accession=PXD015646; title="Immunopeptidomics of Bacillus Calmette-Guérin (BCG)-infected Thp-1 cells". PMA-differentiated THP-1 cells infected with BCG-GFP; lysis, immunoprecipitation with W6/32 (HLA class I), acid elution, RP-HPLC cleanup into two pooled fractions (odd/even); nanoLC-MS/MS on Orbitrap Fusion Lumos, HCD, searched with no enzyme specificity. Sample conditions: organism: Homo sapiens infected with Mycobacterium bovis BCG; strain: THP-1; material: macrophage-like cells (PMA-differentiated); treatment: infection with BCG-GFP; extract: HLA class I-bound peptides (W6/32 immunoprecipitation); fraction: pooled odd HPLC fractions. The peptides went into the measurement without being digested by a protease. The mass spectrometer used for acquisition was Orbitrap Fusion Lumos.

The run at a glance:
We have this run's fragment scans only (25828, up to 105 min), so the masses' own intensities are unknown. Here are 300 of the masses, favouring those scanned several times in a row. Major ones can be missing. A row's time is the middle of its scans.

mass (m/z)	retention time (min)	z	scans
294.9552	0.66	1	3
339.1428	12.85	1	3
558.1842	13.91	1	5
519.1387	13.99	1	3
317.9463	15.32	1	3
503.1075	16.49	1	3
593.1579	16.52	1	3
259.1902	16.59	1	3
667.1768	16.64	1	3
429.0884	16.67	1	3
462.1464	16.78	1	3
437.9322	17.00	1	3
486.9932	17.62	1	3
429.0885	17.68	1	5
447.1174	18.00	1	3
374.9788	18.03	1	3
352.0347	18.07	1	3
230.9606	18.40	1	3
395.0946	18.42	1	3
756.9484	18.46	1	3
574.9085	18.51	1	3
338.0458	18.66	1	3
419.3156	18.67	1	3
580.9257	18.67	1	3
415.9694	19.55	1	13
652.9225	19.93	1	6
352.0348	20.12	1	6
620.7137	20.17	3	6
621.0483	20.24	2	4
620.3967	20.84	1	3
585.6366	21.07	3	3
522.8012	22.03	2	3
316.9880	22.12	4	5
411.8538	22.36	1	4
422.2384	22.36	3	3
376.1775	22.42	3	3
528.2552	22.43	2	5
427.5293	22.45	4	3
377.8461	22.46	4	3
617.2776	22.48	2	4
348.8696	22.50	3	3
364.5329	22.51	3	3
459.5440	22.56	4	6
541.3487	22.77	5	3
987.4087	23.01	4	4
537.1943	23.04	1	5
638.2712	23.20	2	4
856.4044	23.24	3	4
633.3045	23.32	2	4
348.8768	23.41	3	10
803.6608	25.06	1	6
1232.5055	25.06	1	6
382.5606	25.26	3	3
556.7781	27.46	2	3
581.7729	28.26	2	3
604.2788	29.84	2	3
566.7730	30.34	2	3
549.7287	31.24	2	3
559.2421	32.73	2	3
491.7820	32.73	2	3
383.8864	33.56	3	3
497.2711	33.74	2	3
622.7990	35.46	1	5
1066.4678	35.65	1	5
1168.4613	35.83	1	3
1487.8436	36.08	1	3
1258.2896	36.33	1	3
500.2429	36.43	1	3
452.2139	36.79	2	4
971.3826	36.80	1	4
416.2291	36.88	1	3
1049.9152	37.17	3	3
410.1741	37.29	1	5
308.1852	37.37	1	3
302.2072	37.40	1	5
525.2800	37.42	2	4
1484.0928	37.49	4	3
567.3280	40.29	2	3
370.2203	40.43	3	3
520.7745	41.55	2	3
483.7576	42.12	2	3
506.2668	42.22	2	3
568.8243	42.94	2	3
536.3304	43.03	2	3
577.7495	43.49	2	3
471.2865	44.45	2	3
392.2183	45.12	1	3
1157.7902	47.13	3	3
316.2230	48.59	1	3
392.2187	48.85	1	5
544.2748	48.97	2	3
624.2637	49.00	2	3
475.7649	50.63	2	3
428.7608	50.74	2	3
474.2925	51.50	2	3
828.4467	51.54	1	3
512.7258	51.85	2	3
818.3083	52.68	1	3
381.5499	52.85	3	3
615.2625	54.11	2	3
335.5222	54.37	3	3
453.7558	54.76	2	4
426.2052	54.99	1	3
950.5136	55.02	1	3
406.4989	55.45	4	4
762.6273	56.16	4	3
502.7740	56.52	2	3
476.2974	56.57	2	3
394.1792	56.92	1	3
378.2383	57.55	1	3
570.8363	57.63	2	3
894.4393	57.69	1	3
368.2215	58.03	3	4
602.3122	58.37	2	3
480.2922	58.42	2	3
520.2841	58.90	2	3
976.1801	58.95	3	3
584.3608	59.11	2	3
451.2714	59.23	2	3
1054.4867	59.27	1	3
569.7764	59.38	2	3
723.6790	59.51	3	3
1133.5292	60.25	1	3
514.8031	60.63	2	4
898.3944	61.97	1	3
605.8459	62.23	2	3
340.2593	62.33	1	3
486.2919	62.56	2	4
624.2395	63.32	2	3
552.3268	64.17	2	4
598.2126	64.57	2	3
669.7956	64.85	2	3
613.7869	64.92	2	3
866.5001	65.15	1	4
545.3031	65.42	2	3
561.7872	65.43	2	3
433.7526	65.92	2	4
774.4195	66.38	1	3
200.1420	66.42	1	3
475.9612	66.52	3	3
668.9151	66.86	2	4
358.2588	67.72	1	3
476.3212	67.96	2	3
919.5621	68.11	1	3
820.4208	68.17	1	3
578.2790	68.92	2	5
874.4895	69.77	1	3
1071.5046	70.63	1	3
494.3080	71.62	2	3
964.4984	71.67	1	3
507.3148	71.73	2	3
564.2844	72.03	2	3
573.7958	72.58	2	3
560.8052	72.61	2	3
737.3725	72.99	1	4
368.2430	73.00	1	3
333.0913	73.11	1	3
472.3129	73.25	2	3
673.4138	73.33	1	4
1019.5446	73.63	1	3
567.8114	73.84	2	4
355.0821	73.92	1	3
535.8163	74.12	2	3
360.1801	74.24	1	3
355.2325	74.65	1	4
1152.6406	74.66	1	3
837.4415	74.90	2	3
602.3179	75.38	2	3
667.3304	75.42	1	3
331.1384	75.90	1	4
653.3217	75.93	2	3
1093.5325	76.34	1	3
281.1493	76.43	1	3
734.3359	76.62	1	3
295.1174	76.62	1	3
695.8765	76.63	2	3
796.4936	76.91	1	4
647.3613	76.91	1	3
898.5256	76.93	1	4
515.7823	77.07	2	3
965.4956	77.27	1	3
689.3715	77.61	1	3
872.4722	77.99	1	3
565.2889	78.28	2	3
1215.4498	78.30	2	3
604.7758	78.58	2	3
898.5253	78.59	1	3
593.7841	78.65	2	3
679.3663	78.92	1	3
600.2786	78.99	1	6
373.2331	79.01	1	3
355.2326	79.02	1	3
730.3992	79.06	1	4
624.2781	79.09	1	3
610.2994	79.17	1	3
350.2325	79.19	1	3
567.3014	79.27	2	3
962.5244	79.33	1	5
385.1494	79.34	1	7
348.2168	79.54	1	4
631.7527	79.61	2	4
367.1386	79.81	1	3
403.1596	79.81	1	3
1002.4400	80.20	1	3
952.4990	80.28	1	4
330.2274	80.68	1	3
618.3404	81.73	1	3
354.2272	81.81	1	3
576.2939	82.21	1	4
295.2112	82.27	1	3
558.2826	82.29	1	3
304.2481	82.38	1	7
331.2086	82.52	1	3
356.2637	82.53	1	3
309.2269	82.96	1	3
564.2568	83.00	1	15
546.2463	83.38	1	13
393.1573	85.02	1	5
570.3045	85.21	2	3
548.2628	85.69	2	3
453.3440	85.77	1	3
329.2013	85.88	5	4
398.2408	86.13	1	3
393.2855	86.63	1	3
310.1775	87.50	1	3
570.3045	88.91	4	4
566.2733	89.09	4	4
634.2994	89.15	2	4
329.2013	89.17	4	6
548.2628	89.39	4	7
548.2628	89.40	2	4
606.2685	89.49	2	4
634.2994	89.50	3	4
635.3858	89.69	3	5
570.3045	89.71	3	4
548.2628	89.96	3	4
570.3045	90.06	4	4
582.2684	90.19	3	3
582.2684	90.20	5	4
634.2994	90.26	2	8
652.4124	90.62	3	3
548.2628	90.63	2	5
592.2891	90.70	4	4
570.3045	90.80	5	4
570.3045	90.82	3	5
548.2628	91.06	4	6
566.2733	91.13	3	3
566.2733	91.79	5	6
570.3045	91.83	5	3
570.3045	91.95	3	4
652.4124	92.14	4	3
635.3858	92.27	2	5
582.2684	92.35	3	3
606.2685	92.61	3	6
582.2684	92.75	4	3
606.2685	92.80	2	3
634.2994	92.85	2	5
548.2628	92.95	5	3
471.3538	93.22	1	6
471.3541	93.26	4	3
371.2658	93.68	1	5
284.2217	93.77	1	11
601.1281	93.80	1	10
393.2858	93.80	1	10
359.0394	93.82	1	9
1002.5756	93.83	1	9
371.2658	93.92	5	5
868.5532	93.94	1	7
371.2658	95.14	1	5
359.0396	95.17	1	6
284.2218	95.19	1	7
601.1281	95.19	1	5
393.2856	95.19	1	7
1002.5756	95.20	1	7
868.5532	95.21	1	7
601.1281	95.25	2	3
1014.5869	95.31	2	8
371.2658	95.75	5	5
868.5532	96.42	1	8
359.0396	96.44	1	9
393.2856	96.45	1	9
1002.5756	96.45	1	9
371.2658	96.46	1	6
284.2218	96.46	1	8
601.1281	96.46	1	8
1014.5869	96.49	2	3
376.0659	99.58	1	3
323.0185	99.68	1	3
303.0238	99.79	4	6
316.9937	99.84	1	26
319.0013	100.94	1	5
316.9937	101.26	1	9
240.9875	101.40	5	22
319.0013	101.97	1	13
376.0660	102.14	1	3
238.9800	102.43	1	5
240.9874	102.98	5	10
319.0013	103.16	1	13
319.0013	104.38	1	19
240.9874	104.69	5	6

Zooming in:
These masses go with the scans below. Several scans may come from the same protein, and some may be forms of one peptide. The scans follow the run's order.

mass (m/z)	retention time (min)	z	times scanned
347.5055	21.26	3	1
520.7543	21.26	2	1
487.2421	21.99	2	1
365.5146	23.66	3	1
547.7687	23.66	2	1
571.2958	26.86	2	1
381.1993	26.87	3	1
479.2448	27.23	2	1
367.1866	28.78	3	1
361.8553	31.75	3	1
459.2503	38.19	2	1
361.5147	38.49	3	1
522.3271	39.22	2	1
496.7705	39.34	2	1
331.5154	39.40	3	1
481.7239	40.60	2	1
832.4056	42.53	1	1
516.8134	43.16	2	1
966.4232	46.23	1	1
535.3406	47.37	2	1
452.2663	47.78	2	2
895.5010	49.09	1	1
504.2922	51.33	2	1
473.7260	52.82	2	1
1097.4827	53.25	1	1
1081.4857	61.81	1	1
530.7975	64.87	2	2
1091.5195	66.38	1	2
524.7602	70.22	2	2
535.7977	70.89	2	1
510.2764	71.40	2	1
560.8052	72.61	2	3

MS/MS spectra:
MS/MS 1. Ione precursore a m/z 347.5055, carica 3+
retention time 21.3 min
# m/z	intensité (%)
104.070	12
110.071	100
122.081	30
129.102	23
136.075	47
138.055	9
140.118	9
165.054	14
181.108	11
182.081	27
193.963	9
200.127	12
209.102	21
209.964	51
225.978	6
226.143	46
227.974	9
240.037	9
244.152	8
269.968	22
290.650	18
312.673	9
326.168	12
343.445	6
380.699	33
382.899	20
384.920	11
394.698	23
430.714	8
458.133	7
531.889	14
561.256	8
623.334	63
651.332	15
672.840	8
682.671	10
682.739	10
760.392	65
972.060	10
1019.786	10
Rank 1: HANTRAHAY - 99%
Ions assigned: [(182.081, "y1"), (209.102, "b2"), (290.650, "b5^2"), (651.332, "b6"), (326.168, "b6^2"), (394.698, "b7^2"), (181.108, "a2"), (623.334, "a6"), (110.071, "immonium H"), (136.075, "immonium Y")]

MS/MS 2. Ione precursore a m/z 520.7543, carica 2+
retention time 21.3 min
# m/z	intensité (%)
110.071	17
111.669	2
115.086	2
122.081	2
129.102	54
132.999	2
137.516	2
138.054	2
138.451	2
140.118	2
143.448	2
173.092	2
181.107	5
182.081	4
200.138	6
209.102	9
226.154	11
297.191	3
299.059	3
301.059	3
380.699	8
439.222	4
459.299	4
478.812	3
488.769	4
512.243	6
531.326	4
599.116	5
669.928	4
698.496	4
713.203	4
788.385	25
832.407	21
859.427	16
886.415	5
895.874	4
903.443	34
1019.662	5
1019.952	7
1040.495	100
Rank 1: HANTRAHAY - 98%
Ions assigned: [(182.081, "y1"), (832.407, "y7"), (903.443, "y8"), (209.102, "b2"), (788.385, "b7"), (859.427, "b8"), (886.415, "y8-NH3"), (181.107, "a2"), (512.243, "p-NH3^2"), (1040.495, "p"), (110.071, "immonium H")]

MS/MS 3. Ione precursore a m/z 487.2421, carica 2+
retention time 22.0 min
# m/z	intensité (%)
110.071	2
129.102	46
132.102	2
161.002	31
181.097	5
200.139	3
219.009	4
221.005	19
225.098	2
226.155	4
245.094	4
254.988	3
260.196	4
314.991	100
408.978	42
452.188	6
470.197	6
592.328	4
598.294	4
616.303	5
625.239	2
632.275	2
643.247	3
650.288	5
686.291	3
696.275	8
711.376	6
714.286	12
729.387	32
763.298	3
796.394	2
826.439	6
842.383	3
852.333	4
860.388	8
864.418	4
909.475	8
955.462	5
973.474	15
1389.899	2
Rank 1: M(+15.99)PHSSSAKL - 99%
Ions assigned: [(132.102, "y1"), (260.196, "y2"), (592.328, "y6"), (729.387, "y7"), (826.439, "y8"), (245.094, "b2"), (643.247, "b6"), (714.286, "b7"), (842.383, "b8"), (711.376, "y7-H2O"), (181.097, "b2-CH4SO"), (625.239, "b6-H2O"), (650.288, "b7-CH4SO"), (696.275, "b7-H2O"), (686.291, "a7"), (973.474, "p"), (110.071, "immonium H")]

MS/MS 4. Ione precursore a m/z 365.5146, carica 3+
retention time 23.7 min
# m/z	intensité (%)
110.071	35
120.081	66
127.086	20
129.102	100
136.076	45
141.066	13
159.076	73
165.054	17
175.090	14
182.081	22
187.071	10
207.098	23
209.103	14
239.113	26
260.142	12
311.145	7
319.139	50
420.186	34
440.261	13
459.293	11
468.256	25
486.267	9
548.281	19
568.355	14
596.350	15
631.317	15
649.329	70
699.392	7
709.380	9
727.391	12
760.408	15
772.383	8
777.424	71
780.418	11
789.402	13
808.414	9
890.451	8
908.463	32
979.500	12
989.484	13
Rank 1: DAMKTKTHY - 99%
Ions assigned: [(182.081, "y1"), (319.139, "y2"), (420.186, "y3"), (548.281, "y4"), (649.329, "y5"), (777.424, "y6"), (908.463, "y7"), (979.500, "y8"), (187.071, "b2"), (631.317, "y5-H2O"), (890.451, "y7-H2O"), (159.076, "a2"), (239.113, "int. TH"), (260.142, "int. MK"), (459.293, "int. KTKT"), (468.256, "int. TKTH"), (110.071, "immonium H"), (136.076, "immonium Y")]

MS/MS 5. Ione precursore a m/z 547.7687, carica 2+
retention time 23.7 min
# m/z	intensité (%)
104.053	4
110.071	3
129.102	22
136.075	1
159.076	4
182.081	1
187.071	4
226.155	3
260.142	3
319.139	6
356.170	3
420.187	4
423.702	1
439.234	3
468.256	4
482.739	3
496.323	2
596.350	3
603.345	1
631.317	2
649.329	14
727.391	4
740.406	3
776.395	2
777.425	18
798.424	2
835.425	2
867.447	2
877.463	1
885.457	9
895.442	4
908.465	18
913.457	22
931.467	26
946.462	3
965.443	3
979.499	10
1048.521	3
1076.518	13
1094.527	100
Same neutral mass as scan 4, at another charge and at about the same time. Shared peaks include scan 4's b2, y1, y2, y3, y5, y6, y7 and y8.
Rank 1: DAMKTKTHY - 99%
Ions assigned: [(182.081, "y1"), (319.139, "y2"), (420.187, "y3"), (649.329, "y5"), (777.425, "y6"), (908.465, "y7"), (979.499, "y8"), (187.071, "b2"), (776.395, "b7"), (913.457, "b8"), (631.317, "y5-H2O"), (895.442, "b8-H2O"), (159.076, "a2"), (885.457, "a8"), (1094.527, "p"), (468.256, "int. TKTH"), (104.053, "immonium M"), (110.071, "immonium H"), (136.075, "immonium Y")]
Further peaks fit a co-eluting peptide: FAHHKNQTL/2 at m/z 548.29, with b3 356.170, y5 603.345, y6 740.406, y7 877.463

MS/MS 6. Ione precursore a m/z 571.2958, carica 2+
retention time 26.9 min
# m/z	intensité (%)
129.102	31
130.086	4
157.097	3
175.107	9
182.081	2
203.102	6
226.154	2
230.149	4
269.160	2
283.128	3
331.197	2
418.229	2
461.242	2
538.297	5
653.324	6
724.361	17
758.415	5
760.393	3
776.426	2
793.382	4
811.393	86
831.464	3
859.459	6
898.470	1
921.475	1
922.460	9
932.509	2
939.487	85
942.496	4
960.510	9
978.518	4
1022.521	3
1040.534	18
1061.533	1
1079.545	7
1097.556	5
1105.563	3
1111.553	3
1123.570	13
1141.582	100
Rank 1: TTKSADRVTY - 99%
Ions assigned: [(182.081, "y1"), (283.128, "y2"), (538.297, "y4"), (653.324, "y5"), (724.361, "y6"), (811.393, "y7"), (939.487, "y8"), (1040.534, "y9"), (203.102, "b2"), (331.197, "b3"), (418.229, "b4"), (760.393, "b7"), (859.459, "b8"), (960.510, "b9"), (793.382, "y7-H2O"), (921.475, "y8-H2O"), (922.460, "y8-NH3"), (461.242, "y8-H2O^2"), (1022.521, "y9-H2O"), (942.496, "b9-H2O"), (175.107, "a2"), (831.464, "a8"), (932.509, "a9"), (1141.582, "p"), (230.149, "int. TK")]

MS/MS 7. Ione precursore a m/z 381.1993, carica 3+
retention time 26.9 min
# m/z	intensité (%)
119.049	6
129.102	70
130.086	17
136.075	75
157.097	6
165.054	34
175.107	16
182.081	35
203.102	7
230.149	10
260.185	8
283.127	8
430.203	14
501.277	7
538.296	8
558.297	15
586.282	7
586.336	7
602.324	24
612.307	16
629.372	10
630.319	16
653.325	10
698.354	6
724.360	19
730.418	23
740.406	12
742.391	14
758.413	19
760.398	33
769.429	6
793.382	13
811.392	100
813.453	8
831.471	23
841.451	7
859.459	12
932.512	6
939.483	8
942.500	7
Same neutral mass as scan 6, at another charge and at about the same time. Shared peaks include scan 6's b8, y1, y2, y4, y5, y6, y7 and y8.
Rank 1: TTKSADRVTY - 99%
Ions assigned: [(182.081, "y1"), (283.127, "y2"), (538.296, "y4"), (653.325, "y5"), (724.360, "y6"), (811.392, "y7"), (939.483, "y8"), (203.102, "b2"), (760.398, "b7"), (859.459, "b8"), (793.382, "y7-H2O"), (157.097, "b3-H2O^2"), (586.282, "b6-H2O"), (841.451, "b8-H2O"), (942.500, "b9-H2O"), (175.107, "a2"), (831.471, "a8"), (230.149, "int. TK"), (430.203, "int. SADR"), (136.075, "immonium Y")]

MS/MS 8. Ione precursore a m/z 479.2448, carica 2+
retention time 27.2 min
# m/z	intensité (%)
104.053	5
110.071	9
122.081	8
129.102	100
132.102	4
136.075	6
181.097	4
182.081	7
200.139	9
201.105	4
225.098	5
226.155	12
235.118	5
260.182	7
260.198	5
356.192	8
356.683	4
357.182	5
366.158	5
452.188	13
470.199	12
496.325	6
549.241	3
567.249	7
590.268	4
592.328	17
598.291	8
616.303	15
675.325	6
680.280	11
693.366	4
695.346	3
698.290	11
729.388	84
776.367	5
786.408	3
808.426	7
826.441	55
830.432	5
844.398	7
Against scan 3, this peptide measures about 15.99 Da lighter. Shared peaks include scan 3's y1, y2, y6, y7 and y8. Moved by the same mass: that scan's b7 to 698.290.
Rank 1: MPHSSSAKL - 99%
Ions assigned: [(132.102, "y1"), (260.198, "y2"), (592.328, "y6"), (729.388, "y7"), (826.441, "y8"), (366.158, "b3"), (698.290, "b7"), (356.192, "y7-H2O^2"), (356.683, "y7-NH3^2"), (808.426, "y8-H2O"), (680.280, "b7-H2O"), (201.105, "a2"), (200.139, "int. AK"), (225.098, "int. HS"), (235.118, "int. PH"), (567.249, "int. PHSSSA"), (104.053, "immonium M"), (110.071, "immonium H")]

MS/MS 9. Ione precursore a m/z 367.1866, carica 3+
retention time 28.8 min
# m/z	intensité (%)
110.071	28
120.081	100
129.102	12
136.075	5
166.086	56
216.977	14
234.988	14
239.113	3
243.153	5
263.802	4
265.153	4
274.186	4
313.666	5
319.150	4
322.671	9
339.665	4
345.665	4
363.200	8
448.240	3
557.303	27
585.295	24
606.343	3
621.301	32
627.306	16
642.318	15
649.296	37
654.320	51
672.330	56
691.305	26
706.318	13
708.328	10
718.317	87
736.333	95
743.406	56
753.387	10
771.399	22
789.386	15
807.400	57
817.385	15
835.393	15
Rank 1: HM(+15.99)RAHSVVF - 99%
Ions assigned: [(166.086, "y1"), (265.153, "y2"), (649.296, "b5"), (736.333, "b6"), (835.393, "b7"), (448.240, "b4-CH4SO"), (585.295, "b5-CH4SO"), (672.330, "b6-CH4SO"), (718.317, "b6-H2O"), (771.399, "b7-CH4SO"), (817.385, "b7-H2O"), (621.301, "a5"), (708.328, "a6"), (807.400, "a7"), (110.071, "immonium H"), (120.081, "immonium F")]

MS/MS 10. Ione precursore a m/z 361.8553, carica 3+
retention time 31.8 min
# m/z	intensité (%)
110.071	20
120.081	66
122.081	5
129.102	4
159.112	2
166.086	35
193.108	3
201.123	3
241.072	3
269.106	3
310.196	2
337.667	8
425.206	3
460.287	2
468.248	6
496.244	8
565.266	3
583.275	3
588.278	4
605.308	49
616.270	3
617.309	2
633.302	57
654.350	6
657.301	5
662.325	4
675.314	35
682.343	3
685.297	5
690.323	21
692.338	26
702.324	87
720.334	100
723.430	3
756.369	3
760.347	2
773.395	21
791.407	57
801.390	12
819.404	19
Relative to scan 9, the neutral mass is about 15.99 Da lighter. Shared peaks include scan 9's y1. Moved by the same mass: scan 9's b5 to 633.302, b6 to 720.334, b7 to 819.404.
Rank 1: HMRAHSVVF - 99%
Ions assigned: [(166.086, "y1"), (269.106, "b2"), (425.206, "b3"), (496.244, "b4"), (633.302, "b5"), (720.334, "b6"), (819.404, "b7"), (616.270, "b5-NH3"), (702.324, "b6-H2O"), (801.390, "b7-H2O"), (468.248, "a4"), (605.308, "a5"), (692.338, "a6"), (791.407, "a7"), (110.071, "immonium H"), (120.081, "immonium F")]

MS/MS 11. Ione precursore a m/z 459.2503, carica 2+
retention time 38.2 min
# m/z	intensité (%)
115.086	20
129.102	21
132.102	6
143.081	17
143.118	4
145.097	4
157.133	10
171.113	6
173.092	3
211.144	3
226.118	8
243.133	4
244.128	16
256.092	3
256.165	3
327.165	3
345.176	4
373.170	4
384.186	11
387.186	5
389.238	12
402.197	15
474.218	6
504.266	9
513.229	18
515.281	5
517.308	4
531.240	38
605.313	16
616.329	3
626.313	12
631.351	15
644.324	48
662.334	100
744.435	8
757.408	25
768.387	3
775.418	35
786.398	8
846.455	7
Rank 1: AALGTDKEL - 50%; else AAIGTDKEL - 50%
Ions assigned for the leading candidate: [(132.102, "y1"), (389.238, "y3"), (504.266, "y4"), (605.313, "y5"), (662.334, "y6"), (775.418, "y7"), (846.455, "y8"), (143.081, "b2"), (256.165, "b3"), (786.398, "b8"), (243.133, "y2-H2O"), (644.324, "y6-H2O"), (757.408, "y7-H2O"), (768.387, "b8-H2O"), (115.086, "a2"), (143.118, "int. LG-CO"), (171.113, "int. LG"), (244.128, "int. DK"), (327.165, "int. TDK-H2O"), (345.176, "int. TDK"), (373.170, "int. DKE"), (387.186, "int. LGTD"), (402.197, "int. GTDK"), (474.218, "int. TDKE")]

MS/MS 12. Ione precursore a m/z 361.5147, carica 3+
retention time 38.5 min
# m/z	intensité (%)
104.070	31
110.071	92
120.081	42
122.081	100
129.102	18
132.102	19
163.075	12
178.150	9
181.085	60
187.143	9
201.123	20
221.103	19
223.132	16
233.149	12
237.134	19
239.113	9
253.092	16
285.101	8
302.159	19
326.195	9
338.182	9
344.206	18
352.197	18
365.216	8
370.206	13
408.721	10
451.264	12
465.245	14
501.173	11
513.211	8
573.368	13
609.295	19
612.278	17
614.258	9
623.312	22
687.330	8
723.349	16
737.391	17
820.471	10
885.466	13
Rank 1: TM(+15.99)HDLVHTI - 98%
Ions assigned: [(132.102, "y1"), (233.149, "y2"), (370.206, "y3"), (501.173, "b4"), (614.258, "b5"), (352.197, "y3-H2O"), (451.264, "y4-H2O"), (408.721, "y7-H2O^2"), (338.182, "int. VHT"), (465.245, "int. HDLV"), (513.211, "int. M(+15.99)HDL"), (110.071, "immonium H")]

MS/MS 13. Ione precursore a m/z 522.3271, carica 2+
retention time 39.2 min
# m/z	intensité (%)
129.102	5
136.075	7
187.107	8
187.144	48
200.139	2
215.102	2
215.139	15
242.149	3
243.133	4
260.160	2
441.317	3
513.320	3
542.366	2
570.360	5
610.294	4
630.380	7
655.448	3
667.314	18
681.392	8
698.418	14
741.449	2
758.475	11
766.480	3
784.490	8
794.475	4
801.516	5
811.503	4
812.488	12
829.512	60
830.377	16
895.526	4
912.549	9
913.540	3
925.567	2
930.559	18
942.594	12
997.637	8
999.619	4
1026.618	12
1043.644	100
Rank 1: TLAKKLEQI - 99%
Ions assigned: [(260.160, "y2"), (630.380, "y5"), (758.475, "y6"), (829.512, "y7"), (942.594, "y8"), (215.139, "b2"), (542.366, "b5"), (655.448, "b6"), (784.490, "b7"), (912.549, "b8"), (242.149, "y2-H2O"), (243.133, "y2-NH3"), (741.449, "y6-NH3"), (811.503, "y7-H2O"), (812.488, "y7-NH3"), (925.567, "y8-NH3"), (766.480, "b7-H2O"), (895.526, "b8-NH3"), (187.144, "a2"), (513.320, "p-H2O^2"), (1043.644, "p"), (200.139, "int. AK"), (441.317, "int. LAKK")]

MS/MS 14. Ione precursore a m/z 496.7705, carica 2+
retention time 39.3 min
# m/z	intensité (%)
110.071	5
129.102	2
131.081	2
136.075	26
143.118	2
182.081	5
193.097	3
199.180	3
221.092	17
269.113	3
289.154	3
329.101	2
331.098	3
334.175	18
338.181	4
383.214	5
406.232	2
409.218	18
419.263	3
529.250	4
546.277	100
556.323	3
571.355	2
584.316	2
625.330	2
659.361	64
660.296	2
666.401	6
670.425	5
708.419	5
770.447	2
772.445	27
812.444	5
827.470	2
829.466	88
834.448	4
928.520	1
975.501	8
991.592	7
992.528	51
Rank 1: YGLIHARY - 99%
Ions assigned: [(182.081, "y1"), (338.181, "y2"), (409.218, "y3"), (546.277, "y4"), (659.361, "y5"), (772.445, "y6"), (829.466, "y7"), (221.092, "b2"), (334.175, "b3"), (584.316, "b5"), (406.232, "b7^2"), (529.250, "y4-NH3"), (812.444, "y7-NH3"), (193.097, "a2"), (556.323, "a5"), (992.528, "p"), (110.071, "immonium H"), (136.075, "immonium Y")]

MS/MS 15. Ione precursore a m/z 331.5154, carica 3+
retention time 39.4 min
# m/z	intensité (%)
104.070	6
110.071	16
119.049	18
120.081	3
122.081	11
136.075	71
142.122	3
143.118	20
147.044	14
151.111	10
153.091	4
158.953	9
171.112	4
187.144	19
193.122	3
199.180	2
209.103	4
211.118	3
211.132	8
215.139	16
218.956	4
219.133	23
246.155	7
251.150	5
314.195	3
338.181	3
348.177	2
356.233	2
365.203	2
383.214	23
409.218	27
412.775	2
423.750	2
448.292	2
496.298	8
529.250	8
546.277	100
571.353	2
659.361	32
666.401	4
The same neutral mass as scan 14, in a different charge state and at about the same time. Recurring here: that scan's y2, y3, y4 and y5.
Rank 1: YGLIHARY - 99%
Ions assigned: [(338.181, "y2"), (409.218, "y3"), (546.277, "y4"), (659.361, "y5"), (529.250, "y4-NH3"), (143.118, "int. GL-CO"), (171.112, "int. GL"), (209.103, "int. HA"), (251.150, "int. IH"), (365.203, "int. HAR"), (110.071, "immonium H"), (136.075, "immonium Y")]

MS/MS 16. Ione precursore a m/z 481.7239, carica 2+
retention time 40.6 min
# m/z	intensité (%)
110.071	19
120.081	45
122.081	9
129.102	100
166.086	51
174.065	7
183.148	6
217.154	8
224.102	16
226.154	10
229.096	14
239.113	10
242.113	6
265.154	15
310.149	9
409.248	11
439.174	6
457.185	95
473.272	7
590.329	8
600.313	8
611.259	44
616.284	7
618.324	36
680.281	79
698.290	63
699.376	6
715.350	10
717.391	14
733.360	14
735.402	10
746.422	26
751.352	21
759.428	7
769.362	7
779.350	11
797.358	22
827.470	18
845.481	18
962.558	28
Rank 1: HTAM(+15.99)PGSVF - 99%
Ions assigned: [(166.086, "y1"), (265.154, "y2"), (239.113, "b2"), (310.149, "b3"), (457.185, "b4"), (229.096, "b4^2"), (611.259, "b6"), (698.290, "b7"), (797.358, "b8"), (439.174, "b4-H2O"), (680.281, "b7-H2O"), (733.360, "b8-CH4SO"), (779.350, "b8-H2O"), (769.362, "a8"), (224.102, "int. PGS-H2O"), (242.113, "int. PGS"), (110.071, "immonium H"), (120.081, "immonium F")]

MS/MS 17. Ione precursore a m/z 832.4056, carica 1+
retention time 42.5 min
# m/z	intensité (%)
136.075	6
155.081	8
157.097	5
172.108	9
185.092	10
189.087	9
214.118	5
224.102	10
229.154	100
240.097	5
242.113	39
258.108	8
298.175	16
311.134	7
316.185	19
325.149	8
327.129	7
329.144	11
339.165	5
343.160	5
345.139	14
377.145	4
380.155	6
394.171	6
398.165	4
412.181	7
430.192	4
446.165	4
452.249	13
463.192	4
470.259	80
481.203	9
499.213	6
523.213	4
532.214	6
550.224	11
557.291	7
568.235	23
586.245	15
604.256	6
Rank 1: TSSSPGSPL - 50%; else TSSSPGSPI - 50%
Ions assigned for the leading candidate: [(229.154, "y2"), (316.185, "y3"), (470.259, "y5"), (557.291, "y6"), (189.087, "b2"), (604.256, "b7"), (298.175, "y3-H2O"), (452.249, "y5-H2O"), (345.139, "b4-H2O"), (499.213, "b6-H2O"), (586.245, "b7-H2O"), (155.081, "int. PG"), (157.097, "int. SP-CO"), (185.092, "int. SP"), (224.102, "int. SPG-H2O"), (242.113, "int. SPG"), (329.144, "int. SSPG"), (339.165, "int. PGSP")]

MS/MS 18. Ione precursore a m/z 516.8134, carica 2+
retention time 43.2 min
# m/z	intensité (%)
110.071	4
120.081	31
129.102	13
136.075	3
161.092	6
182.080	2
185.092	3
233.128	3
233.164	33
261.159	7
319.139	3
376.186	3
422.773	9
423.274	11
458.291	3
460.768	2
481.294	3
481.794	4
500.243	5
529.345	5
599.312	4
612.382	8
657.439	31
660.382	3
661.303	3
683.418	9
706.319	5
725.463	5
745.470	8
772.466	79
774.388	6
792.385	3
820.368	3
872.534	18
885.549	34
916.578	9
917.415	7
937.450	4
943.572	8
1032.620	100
Rank 1: FLDKRIVAA - 99%
Ions assigned: [(161.092, "y2"), (529.345, "y5"), (657.439, "y6"), (772.466, "y7"), (885.549, "y8"), (261.159, "b2"), (376.186, "b3"), (660.382, "b5"), (872.534, "b7"), (943.572, "b8"), (233.164, "a2"), (1032.620, "p"), (120.081, "immonium F")]

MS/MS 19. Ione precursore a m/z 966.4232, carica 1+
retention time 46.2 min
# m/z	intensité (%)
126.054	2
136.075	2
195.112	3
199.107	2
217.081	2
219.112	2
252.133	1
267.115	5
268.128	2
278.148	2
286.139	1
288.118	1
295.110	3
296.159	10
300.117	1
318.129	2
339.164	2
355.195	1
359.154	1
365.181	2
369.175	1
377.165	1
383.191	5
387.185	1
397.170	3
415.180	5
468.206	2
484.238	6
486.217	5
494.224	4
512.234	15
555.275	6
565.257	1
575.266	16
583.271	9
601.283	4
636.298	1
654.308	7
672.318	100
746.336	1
Rank 1: YMPPTSEAA - 90%
Ions assigned: [(377.165, "y4"), (575.266, "y6"), (672.318, "y7"), (295.110, "b2"), (359.154, "y4-H2O"), (654.308, "y7-H2O"), (267.115, "a2"), (195.112, "int. PP"), (199.107, "int. PT"), (217.081, "int. SE"), (268.128, "int. PTS-H2O"), (278.148, "int. PPT-H2O"), (286.139, "int. PTS"), (288.118, "int. SEA"), (296.159, "int. PPT"), (300.117, "int. TSE-H2O"), (318.129, "int. TSE"), (383.191, "int. PPTS"), (415.180, "int. PTSE"), (486.217, "int. PTSEA"), (512.234, "int. PPTSE"), (583.271, "int. PPTSEA"), (136.075, "immonium Y")]

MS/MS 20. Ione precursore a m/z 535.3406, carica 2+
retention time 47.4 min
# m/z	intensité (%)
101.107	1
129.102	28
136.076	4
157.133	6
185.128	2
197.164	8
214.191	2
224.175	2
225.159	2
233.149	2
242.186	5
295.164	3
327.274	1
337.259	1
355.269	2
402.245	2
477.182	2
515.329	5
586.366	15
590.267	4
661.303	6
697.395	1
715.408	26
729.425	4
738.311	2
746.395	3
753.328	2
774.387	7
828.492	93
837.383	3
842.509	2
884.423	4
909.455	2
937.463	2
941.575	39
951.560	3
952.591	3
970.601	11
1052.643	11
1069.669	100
Rank 1: KILEALQRV - 99%
Ions assigned: [(402.245, "y3"), (515.329, "y4"), (586.366, "y5"), (715.408, "y6"), (828.492, "y7"), (941.575, "y8"), (242.186, "b2"), (355.269, "b3"), (952.591, "b8"), (697.395, "y6-H2O"), (224.175, "b2-H2O"), (225.159, "b2-NH3"), (337.259, "b3-H2O"), (101.107, "a1"), (214.191, "a2"), (327.274, "a3"), (1069.669, "p"), (157.133, "int. AL-CO"), (185.128, "int. AL")]

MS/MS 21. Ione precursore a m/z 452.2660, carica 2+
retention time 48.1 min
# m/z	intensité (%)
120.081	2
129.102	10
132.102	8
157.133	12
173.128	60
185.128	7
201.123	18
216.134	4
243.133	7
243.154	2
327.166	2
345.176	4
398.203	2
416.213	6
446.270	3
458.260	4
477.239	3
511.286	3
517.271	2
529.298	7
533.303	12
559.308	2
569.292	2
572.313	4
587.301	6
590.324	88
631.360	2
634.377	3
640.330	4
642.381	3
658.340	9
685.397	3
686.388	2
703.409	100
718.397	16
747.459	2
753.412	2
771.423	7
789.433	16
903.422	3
Rank 1: SIIGSARSL - 99%
Ions assigned: [(132.102, "y1"), (446.270, "y4"), (533.303, "y5"), (590.324, "y6"), (703.409, "y7"), (201.123, "b2"), (458.260, "b5"), (529.298, "b6"), (685.397, "b7"), (572.313, "y6-H2O"), (686.388, "y7-NH3"), (511.286, "b6-H2O"), (173.128, "a2")]

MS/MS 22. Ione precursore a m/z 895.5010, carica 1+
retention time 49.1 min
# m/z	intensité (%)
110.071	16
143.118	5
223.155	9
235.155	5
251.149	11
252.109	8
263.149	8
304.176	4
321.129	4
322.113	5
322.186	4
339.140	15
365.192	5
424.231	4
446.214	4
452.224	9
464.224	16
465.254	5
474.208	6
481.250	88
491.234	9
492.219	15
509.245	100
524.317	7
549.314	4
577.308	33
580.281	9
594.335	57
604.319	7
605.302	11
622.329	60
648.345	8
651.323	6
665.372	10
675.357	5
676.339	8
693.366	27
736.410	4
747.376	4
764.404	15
Rank 1: GLSNHIAAL - 99%
Ions assigned: [(524.317, "y5"), (509.245, "b5"), (622.329, "b6"), (693.366, "b7"), (764.404, "b8"), (491.234, "b5-H2O"), (492.219, "b5-NH3"), (604.319, "b6-H2O"), (605.302, "b6-NH3"), (675.357, "b7-H2O"), (676.339, "b7-NH3"), (747.376, "b8-NH3"), (143.118, "a2"), (481.250, "a5"), (594.335, "a6"), (665.372, "a7"), (736.410, "a8"), (223.155, "int. HI-CO"), (251.149, "int. HI"), (252.109, "int. NH"), (321.129, "int. SNH-H2O"), (322.186, "int. HIA"), (339.140, "int. SNH"), (365.192, "int. NHI"), (452.224, "int. LSNH"), (110.071, "immonium H")]

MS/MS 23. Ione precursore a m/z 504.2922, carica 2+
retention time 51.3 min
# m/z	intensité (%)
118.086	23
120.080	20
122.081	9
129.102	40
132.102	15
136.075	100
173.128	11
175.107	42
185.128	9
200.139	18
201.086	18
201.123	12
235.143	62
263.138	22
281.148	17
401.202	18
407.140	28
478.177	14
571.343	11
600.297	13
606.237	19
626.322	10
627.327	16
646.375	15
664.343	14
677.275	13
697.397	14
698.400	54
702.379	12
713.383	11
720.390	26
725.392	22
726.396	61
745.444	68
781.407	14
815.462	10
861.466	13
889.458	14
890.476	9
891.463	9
Rank 1: YVVKETIGV - 99%
Ions assigned: [(118.086, "y1"), (175.107, "y2"), (646.375, "y6"), (745.444, "y7"), (263.138, "b2"), (720.390, "b6"), (702.379, "b6-H2O"), (815.462, "b7-H2O"), (235.143, "a2"), (401.202, "int. ETIG"), (136.075, "immonium Y")]

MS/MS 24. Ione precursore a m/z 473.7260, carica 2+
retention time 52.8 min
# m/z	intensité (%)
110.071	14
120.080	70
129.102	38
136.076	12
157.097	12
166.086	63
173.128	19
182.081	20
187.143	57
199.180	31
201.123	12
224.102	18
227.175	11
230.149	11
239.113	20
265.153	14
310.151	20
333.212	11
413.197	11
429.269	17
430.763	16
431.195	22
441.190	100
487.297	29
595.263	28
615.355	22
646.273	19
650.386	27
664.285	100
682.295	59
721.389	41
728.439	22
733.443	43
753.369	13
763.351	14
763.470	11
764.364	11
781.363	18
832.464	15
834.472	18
Against scan 16, this peptide measures about 16.00 Da lighter. Shared peaks include that scan's b2, b3, y1 and y2. Moved by the same mass: that scan's b4 to 441.190, b6 to 595.263, b7 to 682.295, b8 to 781.363.
Rank 1: HTAMPGSVF - 99%
Ions assigned: [(166.086, "y1"), (265.153, "y2"), (239.113, "b2"), (310.151, "b3"), (441.190, "b4"), (595.263, "b6"), (682.295, "b7"), (781.363, "b8"), (664.285, "b7-H2O"), (763.351, "b8-H2O"), (413.197, "a4"), (753.369, "a8"), (110.071, "immonium H"), (120.080, "immonium F")]

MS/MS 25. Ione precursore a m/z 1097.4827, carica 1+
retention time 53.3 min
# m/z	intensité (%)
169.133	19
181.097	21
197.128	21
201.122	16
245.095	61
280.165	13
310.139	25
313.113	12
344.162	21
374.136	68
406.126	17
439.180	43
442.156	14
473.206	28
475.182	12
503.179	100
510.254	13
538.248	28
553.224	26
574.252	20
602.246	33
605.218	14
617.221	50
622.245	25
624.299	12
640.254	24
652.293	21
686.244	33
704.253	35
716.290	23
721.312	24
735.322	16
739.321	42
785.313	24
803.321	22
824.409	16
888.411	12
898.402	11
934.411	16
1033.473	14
Rank 1: VPM(+15.99)EENSIY - 99%
Ions assigned: [(197.128, "b2"), (344.162, "b3"), (473.206, "b4"), (602.246, "b5"), (716.290, "b6"), (803.321, "b7"), (934.411, "y8-CH4SO"), (280.165, "b3-CH4SO"), (538.248, "b5-CH4SO"), (652.293, "b6-CH4SO"), (739.321, "b7-CH4SO"), (785.313, "b7-H2O"), (898.402, "b8-H2O"), (169.133, "a2"), (574.252, "a5")]

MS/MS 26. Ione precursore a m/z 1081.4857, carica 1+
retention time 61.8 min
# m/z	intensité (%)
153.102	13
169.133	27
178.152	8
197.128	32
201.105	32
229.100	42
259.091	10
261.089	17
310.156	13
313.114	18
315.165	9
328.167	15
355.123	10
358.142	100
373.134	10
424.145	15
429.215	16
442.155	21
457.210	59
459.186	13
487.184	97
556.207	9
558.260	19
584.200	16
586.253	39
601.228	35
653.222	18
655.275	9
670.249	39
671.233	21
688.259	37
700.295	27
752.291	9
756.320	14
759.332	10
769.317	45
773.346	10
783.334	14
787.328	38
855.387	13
Compared with scan 25, the neutral mass is about 16.00 Da lighter. Recurring here: that scan's b2. Moved by the same mass: scan 25's b3 to 328.167, b4 to 457.210, b5 to 586.253, b6 to 700.295, b7 to 787.328.
Rank 1: VPMEENSIY - 99%
Ions assigned: [(197.128, "b2"), (328.167, "b3"), (457.210, "b4"), (586.253, "b5"), (700.295, "b6"), (787.328, "b7"), (769.317, "b7-H2O"), (169.133, "a2"), (429.215, "a4"), (558.260, "a5"), (759.332, "a7"), (315.165, "int. NSI"), (355.123, "int. EEN-H2O"), (358.142, "int. PME"), (373.134, "int. EEN"), (487.184, "int. PMEE"), (601.228, "int. PMEEN"), (688.259, "int. PMEENS")]

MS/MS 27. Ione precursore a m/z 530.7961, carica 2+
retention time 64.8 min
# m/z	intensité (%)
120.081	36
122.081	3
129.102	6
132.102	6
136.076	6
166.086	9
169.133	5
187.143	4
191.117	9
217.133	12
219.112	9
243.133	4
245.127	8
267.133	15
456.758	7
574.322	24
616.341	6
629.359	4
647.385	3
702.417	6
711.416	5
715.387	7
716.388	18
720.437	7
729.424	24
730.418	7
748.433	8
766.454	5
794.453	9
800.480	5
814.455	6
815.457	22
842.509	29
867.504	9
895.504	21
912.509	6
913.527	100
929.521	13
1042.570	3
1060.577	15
Rank 1: FPNKPPLTF - 99%
Ions assigned: [(166.086, "y1"), (267.133, "y2"), (574.322, "y5"), (702.417, "y6"), (245.127, "b2"), (794.453, "b7"), (895.504, "b8"), (217.133, "a2"), (766.454, "a7"), (867.504, "a8"), (1060.577, "p"), (647.385, "int. PNKPPL"), (120.081, "immonium F")]

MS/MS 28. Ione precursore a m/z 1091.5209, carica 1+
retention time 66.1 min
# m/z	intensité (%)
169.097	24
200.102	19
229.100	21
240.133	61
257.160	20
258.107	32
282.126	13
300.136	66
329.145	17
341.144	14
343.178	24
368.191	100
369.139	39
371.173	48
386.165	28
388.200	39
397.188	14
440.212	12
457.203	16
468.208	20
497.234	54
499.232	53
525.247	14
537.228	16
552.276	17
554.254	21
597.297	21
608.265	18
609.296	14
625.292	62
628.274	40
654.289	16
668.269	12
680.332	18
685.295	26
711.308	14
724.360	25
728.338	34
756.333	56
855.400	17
Rank 1: MPAAQEGAVAF - 99%
Ions assigned: [(229.100, "b2"), (300.136, "b3"), (371.173, "b4"), (499.232, "b5"), (628.274, "b6"), (685.295, "b7"), (756.333, "b8"), (855.400, "b9"), (668.269, "b7-NH3"), (343.178, "a4"), (728.338, "a8"), (240.133, "int. PAA"), (258.107, "int. EGA"), (329.145, "int. AQE"), (368.191, "int. PAAQ"), (386.165, "int. AQEG"), (497.234, "int. PAAQE"), (554.254, "int. PAAQEG")]

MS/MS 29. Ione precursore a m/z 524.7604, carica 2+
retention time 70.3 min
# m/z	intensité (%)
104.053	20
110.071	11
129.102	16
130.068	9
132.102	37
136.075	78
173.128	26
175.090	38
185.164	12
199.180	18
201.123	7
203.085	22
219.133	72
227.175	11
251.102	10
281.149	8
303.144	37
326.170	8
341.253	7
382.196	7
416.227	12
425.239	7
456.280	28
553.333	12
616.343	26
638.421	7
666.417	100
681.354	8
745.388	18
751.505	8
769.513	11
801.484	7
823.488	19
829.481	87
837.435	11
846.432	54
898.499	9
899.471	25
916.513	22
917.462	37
Rank 1: MATESILHF - 99%
Ions assigned: [(303.144, "y2"), (416.227, "y3"), (616.343, "y5"), (745.388, "y6"), (846.432, "y7"), (917.462, "y8"), (203.085, "b2"), (175.090, "a2"), (104.053, "immonium M"), (110.071, "immonium H")]
Further peaks fit a co-eluting peptide: KLVDPLYSI/2 at m/z 524.31, with y1 132.102, y2 219.133, b3 341.253, y3 382.196, b4 456.280, b5 553.333, b6 666.417, b7 829.481, b8 916.513

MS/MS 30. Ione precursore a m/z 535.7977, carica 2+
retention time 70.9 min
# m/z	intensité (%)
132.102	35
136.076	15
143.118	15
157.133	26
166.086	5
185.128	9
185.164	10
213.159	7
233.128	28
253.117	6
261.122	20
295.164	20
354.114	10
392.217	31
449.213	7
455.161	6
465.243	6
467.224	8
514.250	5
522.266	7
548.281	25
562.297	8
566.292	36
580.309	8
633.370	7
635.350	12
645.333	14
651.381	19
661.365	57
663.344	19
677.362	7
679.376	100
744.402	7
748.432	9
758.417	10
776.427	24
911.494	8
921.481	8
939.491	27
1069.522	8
Rank 1: VLDHTIPYL - 99%
Ions assigned: [(132.102, "y1"), (295.164, "y2"), (392.217, "y3"), (213.159, "b2"), (465.243, "b4"), (233.128, "b4^2"), (566.292, "b5"), (679.376, "b6"), (776.427, "b7"), (939.491, "b8"), (548.281, "b5-H2O"), (661.365, "b6-H2O"), (758.417, "b7-H2O"), (921.481, "b8-H2O"), (185.164, "a2"), (651.381, "a6"), (748.432, "a7"), (911.494, "a8"), (261.122, "int. PY"), (467.224, "int. LDHT"), (136.076, "immonium Y")]

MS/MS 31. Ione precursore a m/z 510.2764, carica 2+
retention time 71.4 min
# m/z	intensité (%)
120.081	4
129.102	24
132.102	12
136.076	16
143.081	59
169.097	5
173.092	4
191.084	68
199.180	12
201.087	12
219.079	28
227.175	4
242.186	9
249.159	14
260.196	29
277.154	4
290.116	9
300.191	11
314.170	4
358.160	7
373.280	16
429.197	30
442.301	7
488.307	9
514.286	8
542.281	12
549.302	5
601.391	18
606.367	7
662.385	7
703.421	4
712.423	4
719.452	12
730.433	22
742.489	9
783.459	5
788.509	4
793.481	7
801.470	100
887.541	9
Rank 1: SMAELDIKL - 99%
Ions assigned: [(132.102, "y1"), (260.196, "y2"), (373.280, "y3"), (488.307, "y4"), (601.391, "y5"), (730.433, "y6"), (801.470, "y7"), (219.079, "b2"), (290.116, "b3"), (242.186, "y2-H2O"), (712.423, "y6-H2O"), (783.459, "y7-H2O"), (191.084, "a2"), (173.092, "int. AE-CO"), (201.087, "int. AE"), (314.170, "int. AEL"), (358.160, "int. ELD"), (429.197, "int. AELD")]

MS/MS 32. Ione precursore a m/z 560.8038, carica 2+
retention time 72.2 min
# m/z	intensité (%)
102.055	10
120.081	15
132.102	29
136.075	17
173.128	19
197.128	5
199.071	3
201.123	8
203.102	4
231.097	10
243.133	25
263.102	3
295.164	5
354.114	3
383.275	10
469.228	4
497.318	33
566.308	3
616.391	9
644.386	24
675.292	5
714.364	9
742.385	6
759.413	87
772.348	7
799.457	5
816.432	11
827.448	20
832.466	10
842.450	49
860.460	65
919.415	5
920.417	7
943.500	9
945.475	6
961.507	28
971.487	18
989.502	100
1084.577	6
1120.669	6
Rank 1: RLLNFDTEL - 99%
Ions assigned: [(132.102, "y1"), (383.275, "b3"), (497.318, "b4"), (644.386, "b5"), (759.413, "b6"), (860.460, "b7"), (989.502, "b8"), (243.133, "y2-H2O"), (742.385, "b6-NH3"), (842.450, "b7-H2O"), (971.487, "b8-H2O"), (616.391, "a5"), (832.466, "a7"), (961.507, "a8"), (203.102, "int. TE-CO"), (231.097, "int. TE"), (263.102, "int. FD"), (102.055, "immonium E"), (120.081, "immonium F")]

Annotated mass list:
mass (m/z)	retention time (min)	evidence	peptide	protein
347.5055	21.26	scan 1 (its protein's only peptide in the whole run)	HANTRAHAY	TCF20 (rests on one peptide)
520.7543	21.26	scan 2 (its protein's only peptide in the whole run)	HANTRAHAY	TCF20 (rests on one peptide)
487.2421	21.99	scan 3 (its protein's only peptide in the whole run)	M(+15.99)PHSSSAKL	ZDHHC5 (rests on one peptide)
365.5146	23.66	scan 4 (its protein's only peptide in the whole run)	DAMKTKTHY	MICA (or a close relative) (rests on one peptide)
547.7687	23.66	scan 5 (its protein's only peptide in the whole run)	DAMKTKTHY	MICA (or a close relative) (rests on one peptide)
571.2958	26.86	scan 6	TTKSADRVTY	AKAP11
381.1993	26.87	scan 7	TTKSADRVTY	AKAP11
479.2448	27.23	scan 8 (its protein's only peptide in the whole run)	MPHSSSAKL	ZDHHC5 (rests on one peptide)
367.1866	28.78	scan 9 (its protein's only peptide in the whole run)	HM(+15.99)RAHSVVF	ZNF516 (rests on one peptide)
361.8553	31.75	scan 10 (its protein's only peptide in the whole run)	HMRAHSVVF	ZNF516 (rests on one peptide)
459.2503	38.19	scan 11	AALGTDKEL (I or L uncertain)	TCF12 (or a close relative)
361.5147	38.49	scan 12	TM(+15.99)HDLVHTI	SDCCAG8
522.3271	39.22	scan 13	TLAKKLEQI	SDCCAG8
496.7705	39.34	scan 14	YGLIHARY	CSNK2B
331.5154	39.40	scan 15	YGLIHARY	CSNK2B
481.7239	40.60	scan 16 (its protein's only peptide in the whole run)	HTAM(+15.99)PGSVF	CMKLR1 (rests on one peptide)
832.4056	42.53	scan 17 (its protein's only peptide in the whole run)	TSSSPGSPL (I or L uncertain)	ATP2B1 (or a close relative) (rests on one peptide)
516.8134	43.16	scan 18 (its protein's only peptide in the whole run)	FLDKRIVAA	SCAP (rests on one peptide)
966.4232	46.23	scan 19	YMPPTSEAA	TAPBP
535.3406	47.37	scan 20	KILEALQRV	ATAD2
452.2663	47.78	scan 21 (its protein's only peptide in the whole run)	SIIGSARSL	MRPL11 (rests on one peptide)
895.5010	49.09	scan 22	GLSNHIAAL	ATAD2
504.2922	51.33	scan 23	YVVKETIGV	RPS6KA1
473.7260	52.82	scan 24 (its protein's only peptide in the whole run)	HTAMPGSVF	CMKLR1 (rests on one peptide)
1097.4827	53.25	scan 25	VPM(+15.99)EENSIY	DOK3
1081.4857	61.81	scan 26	VPMEENSIY	DOK3
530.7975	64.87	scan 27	FPNKPPLTF	PBRM1
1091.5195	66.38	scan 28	MPAAQEGAVAF	TAPBP
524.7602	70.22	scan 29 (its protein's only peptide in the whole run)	MATESILHF	PI4KA (rests on one peptide)
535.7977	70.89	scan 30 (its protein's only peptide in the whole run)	VLDHTIPYL	IVD (rests on one peptide)
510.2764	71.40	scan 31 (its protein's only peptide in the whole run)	SMAELDIKL	RINT1 (rests on one peptide)
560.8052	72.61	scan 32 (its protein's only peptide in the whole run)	RLLNFDTEL	RNF213 (rests on one peptide)

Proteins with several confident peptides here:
- Scans 12 and 13: 2 peptides of Serologically defined colon cancer antigen 8 (SDCCAG8, Q86SQ7, Homo sapiens). These scans cover residues 114-122 and 605-613 of its 713 residues.
- Scans 19 and 28: 2 peptides of Tapasin (TAPBP, O15533, Homo sapiens). These scans cover residues 184-192 and 228-238 of its 448 residues.
- Scans 20 and 22: 2 peptides of ATPase family AAA domain-containing protein 2 (ATAD2, Q6PL18, Homo sapiens). These scans cover residues 430-438 and 715-723 of its 1390 residues.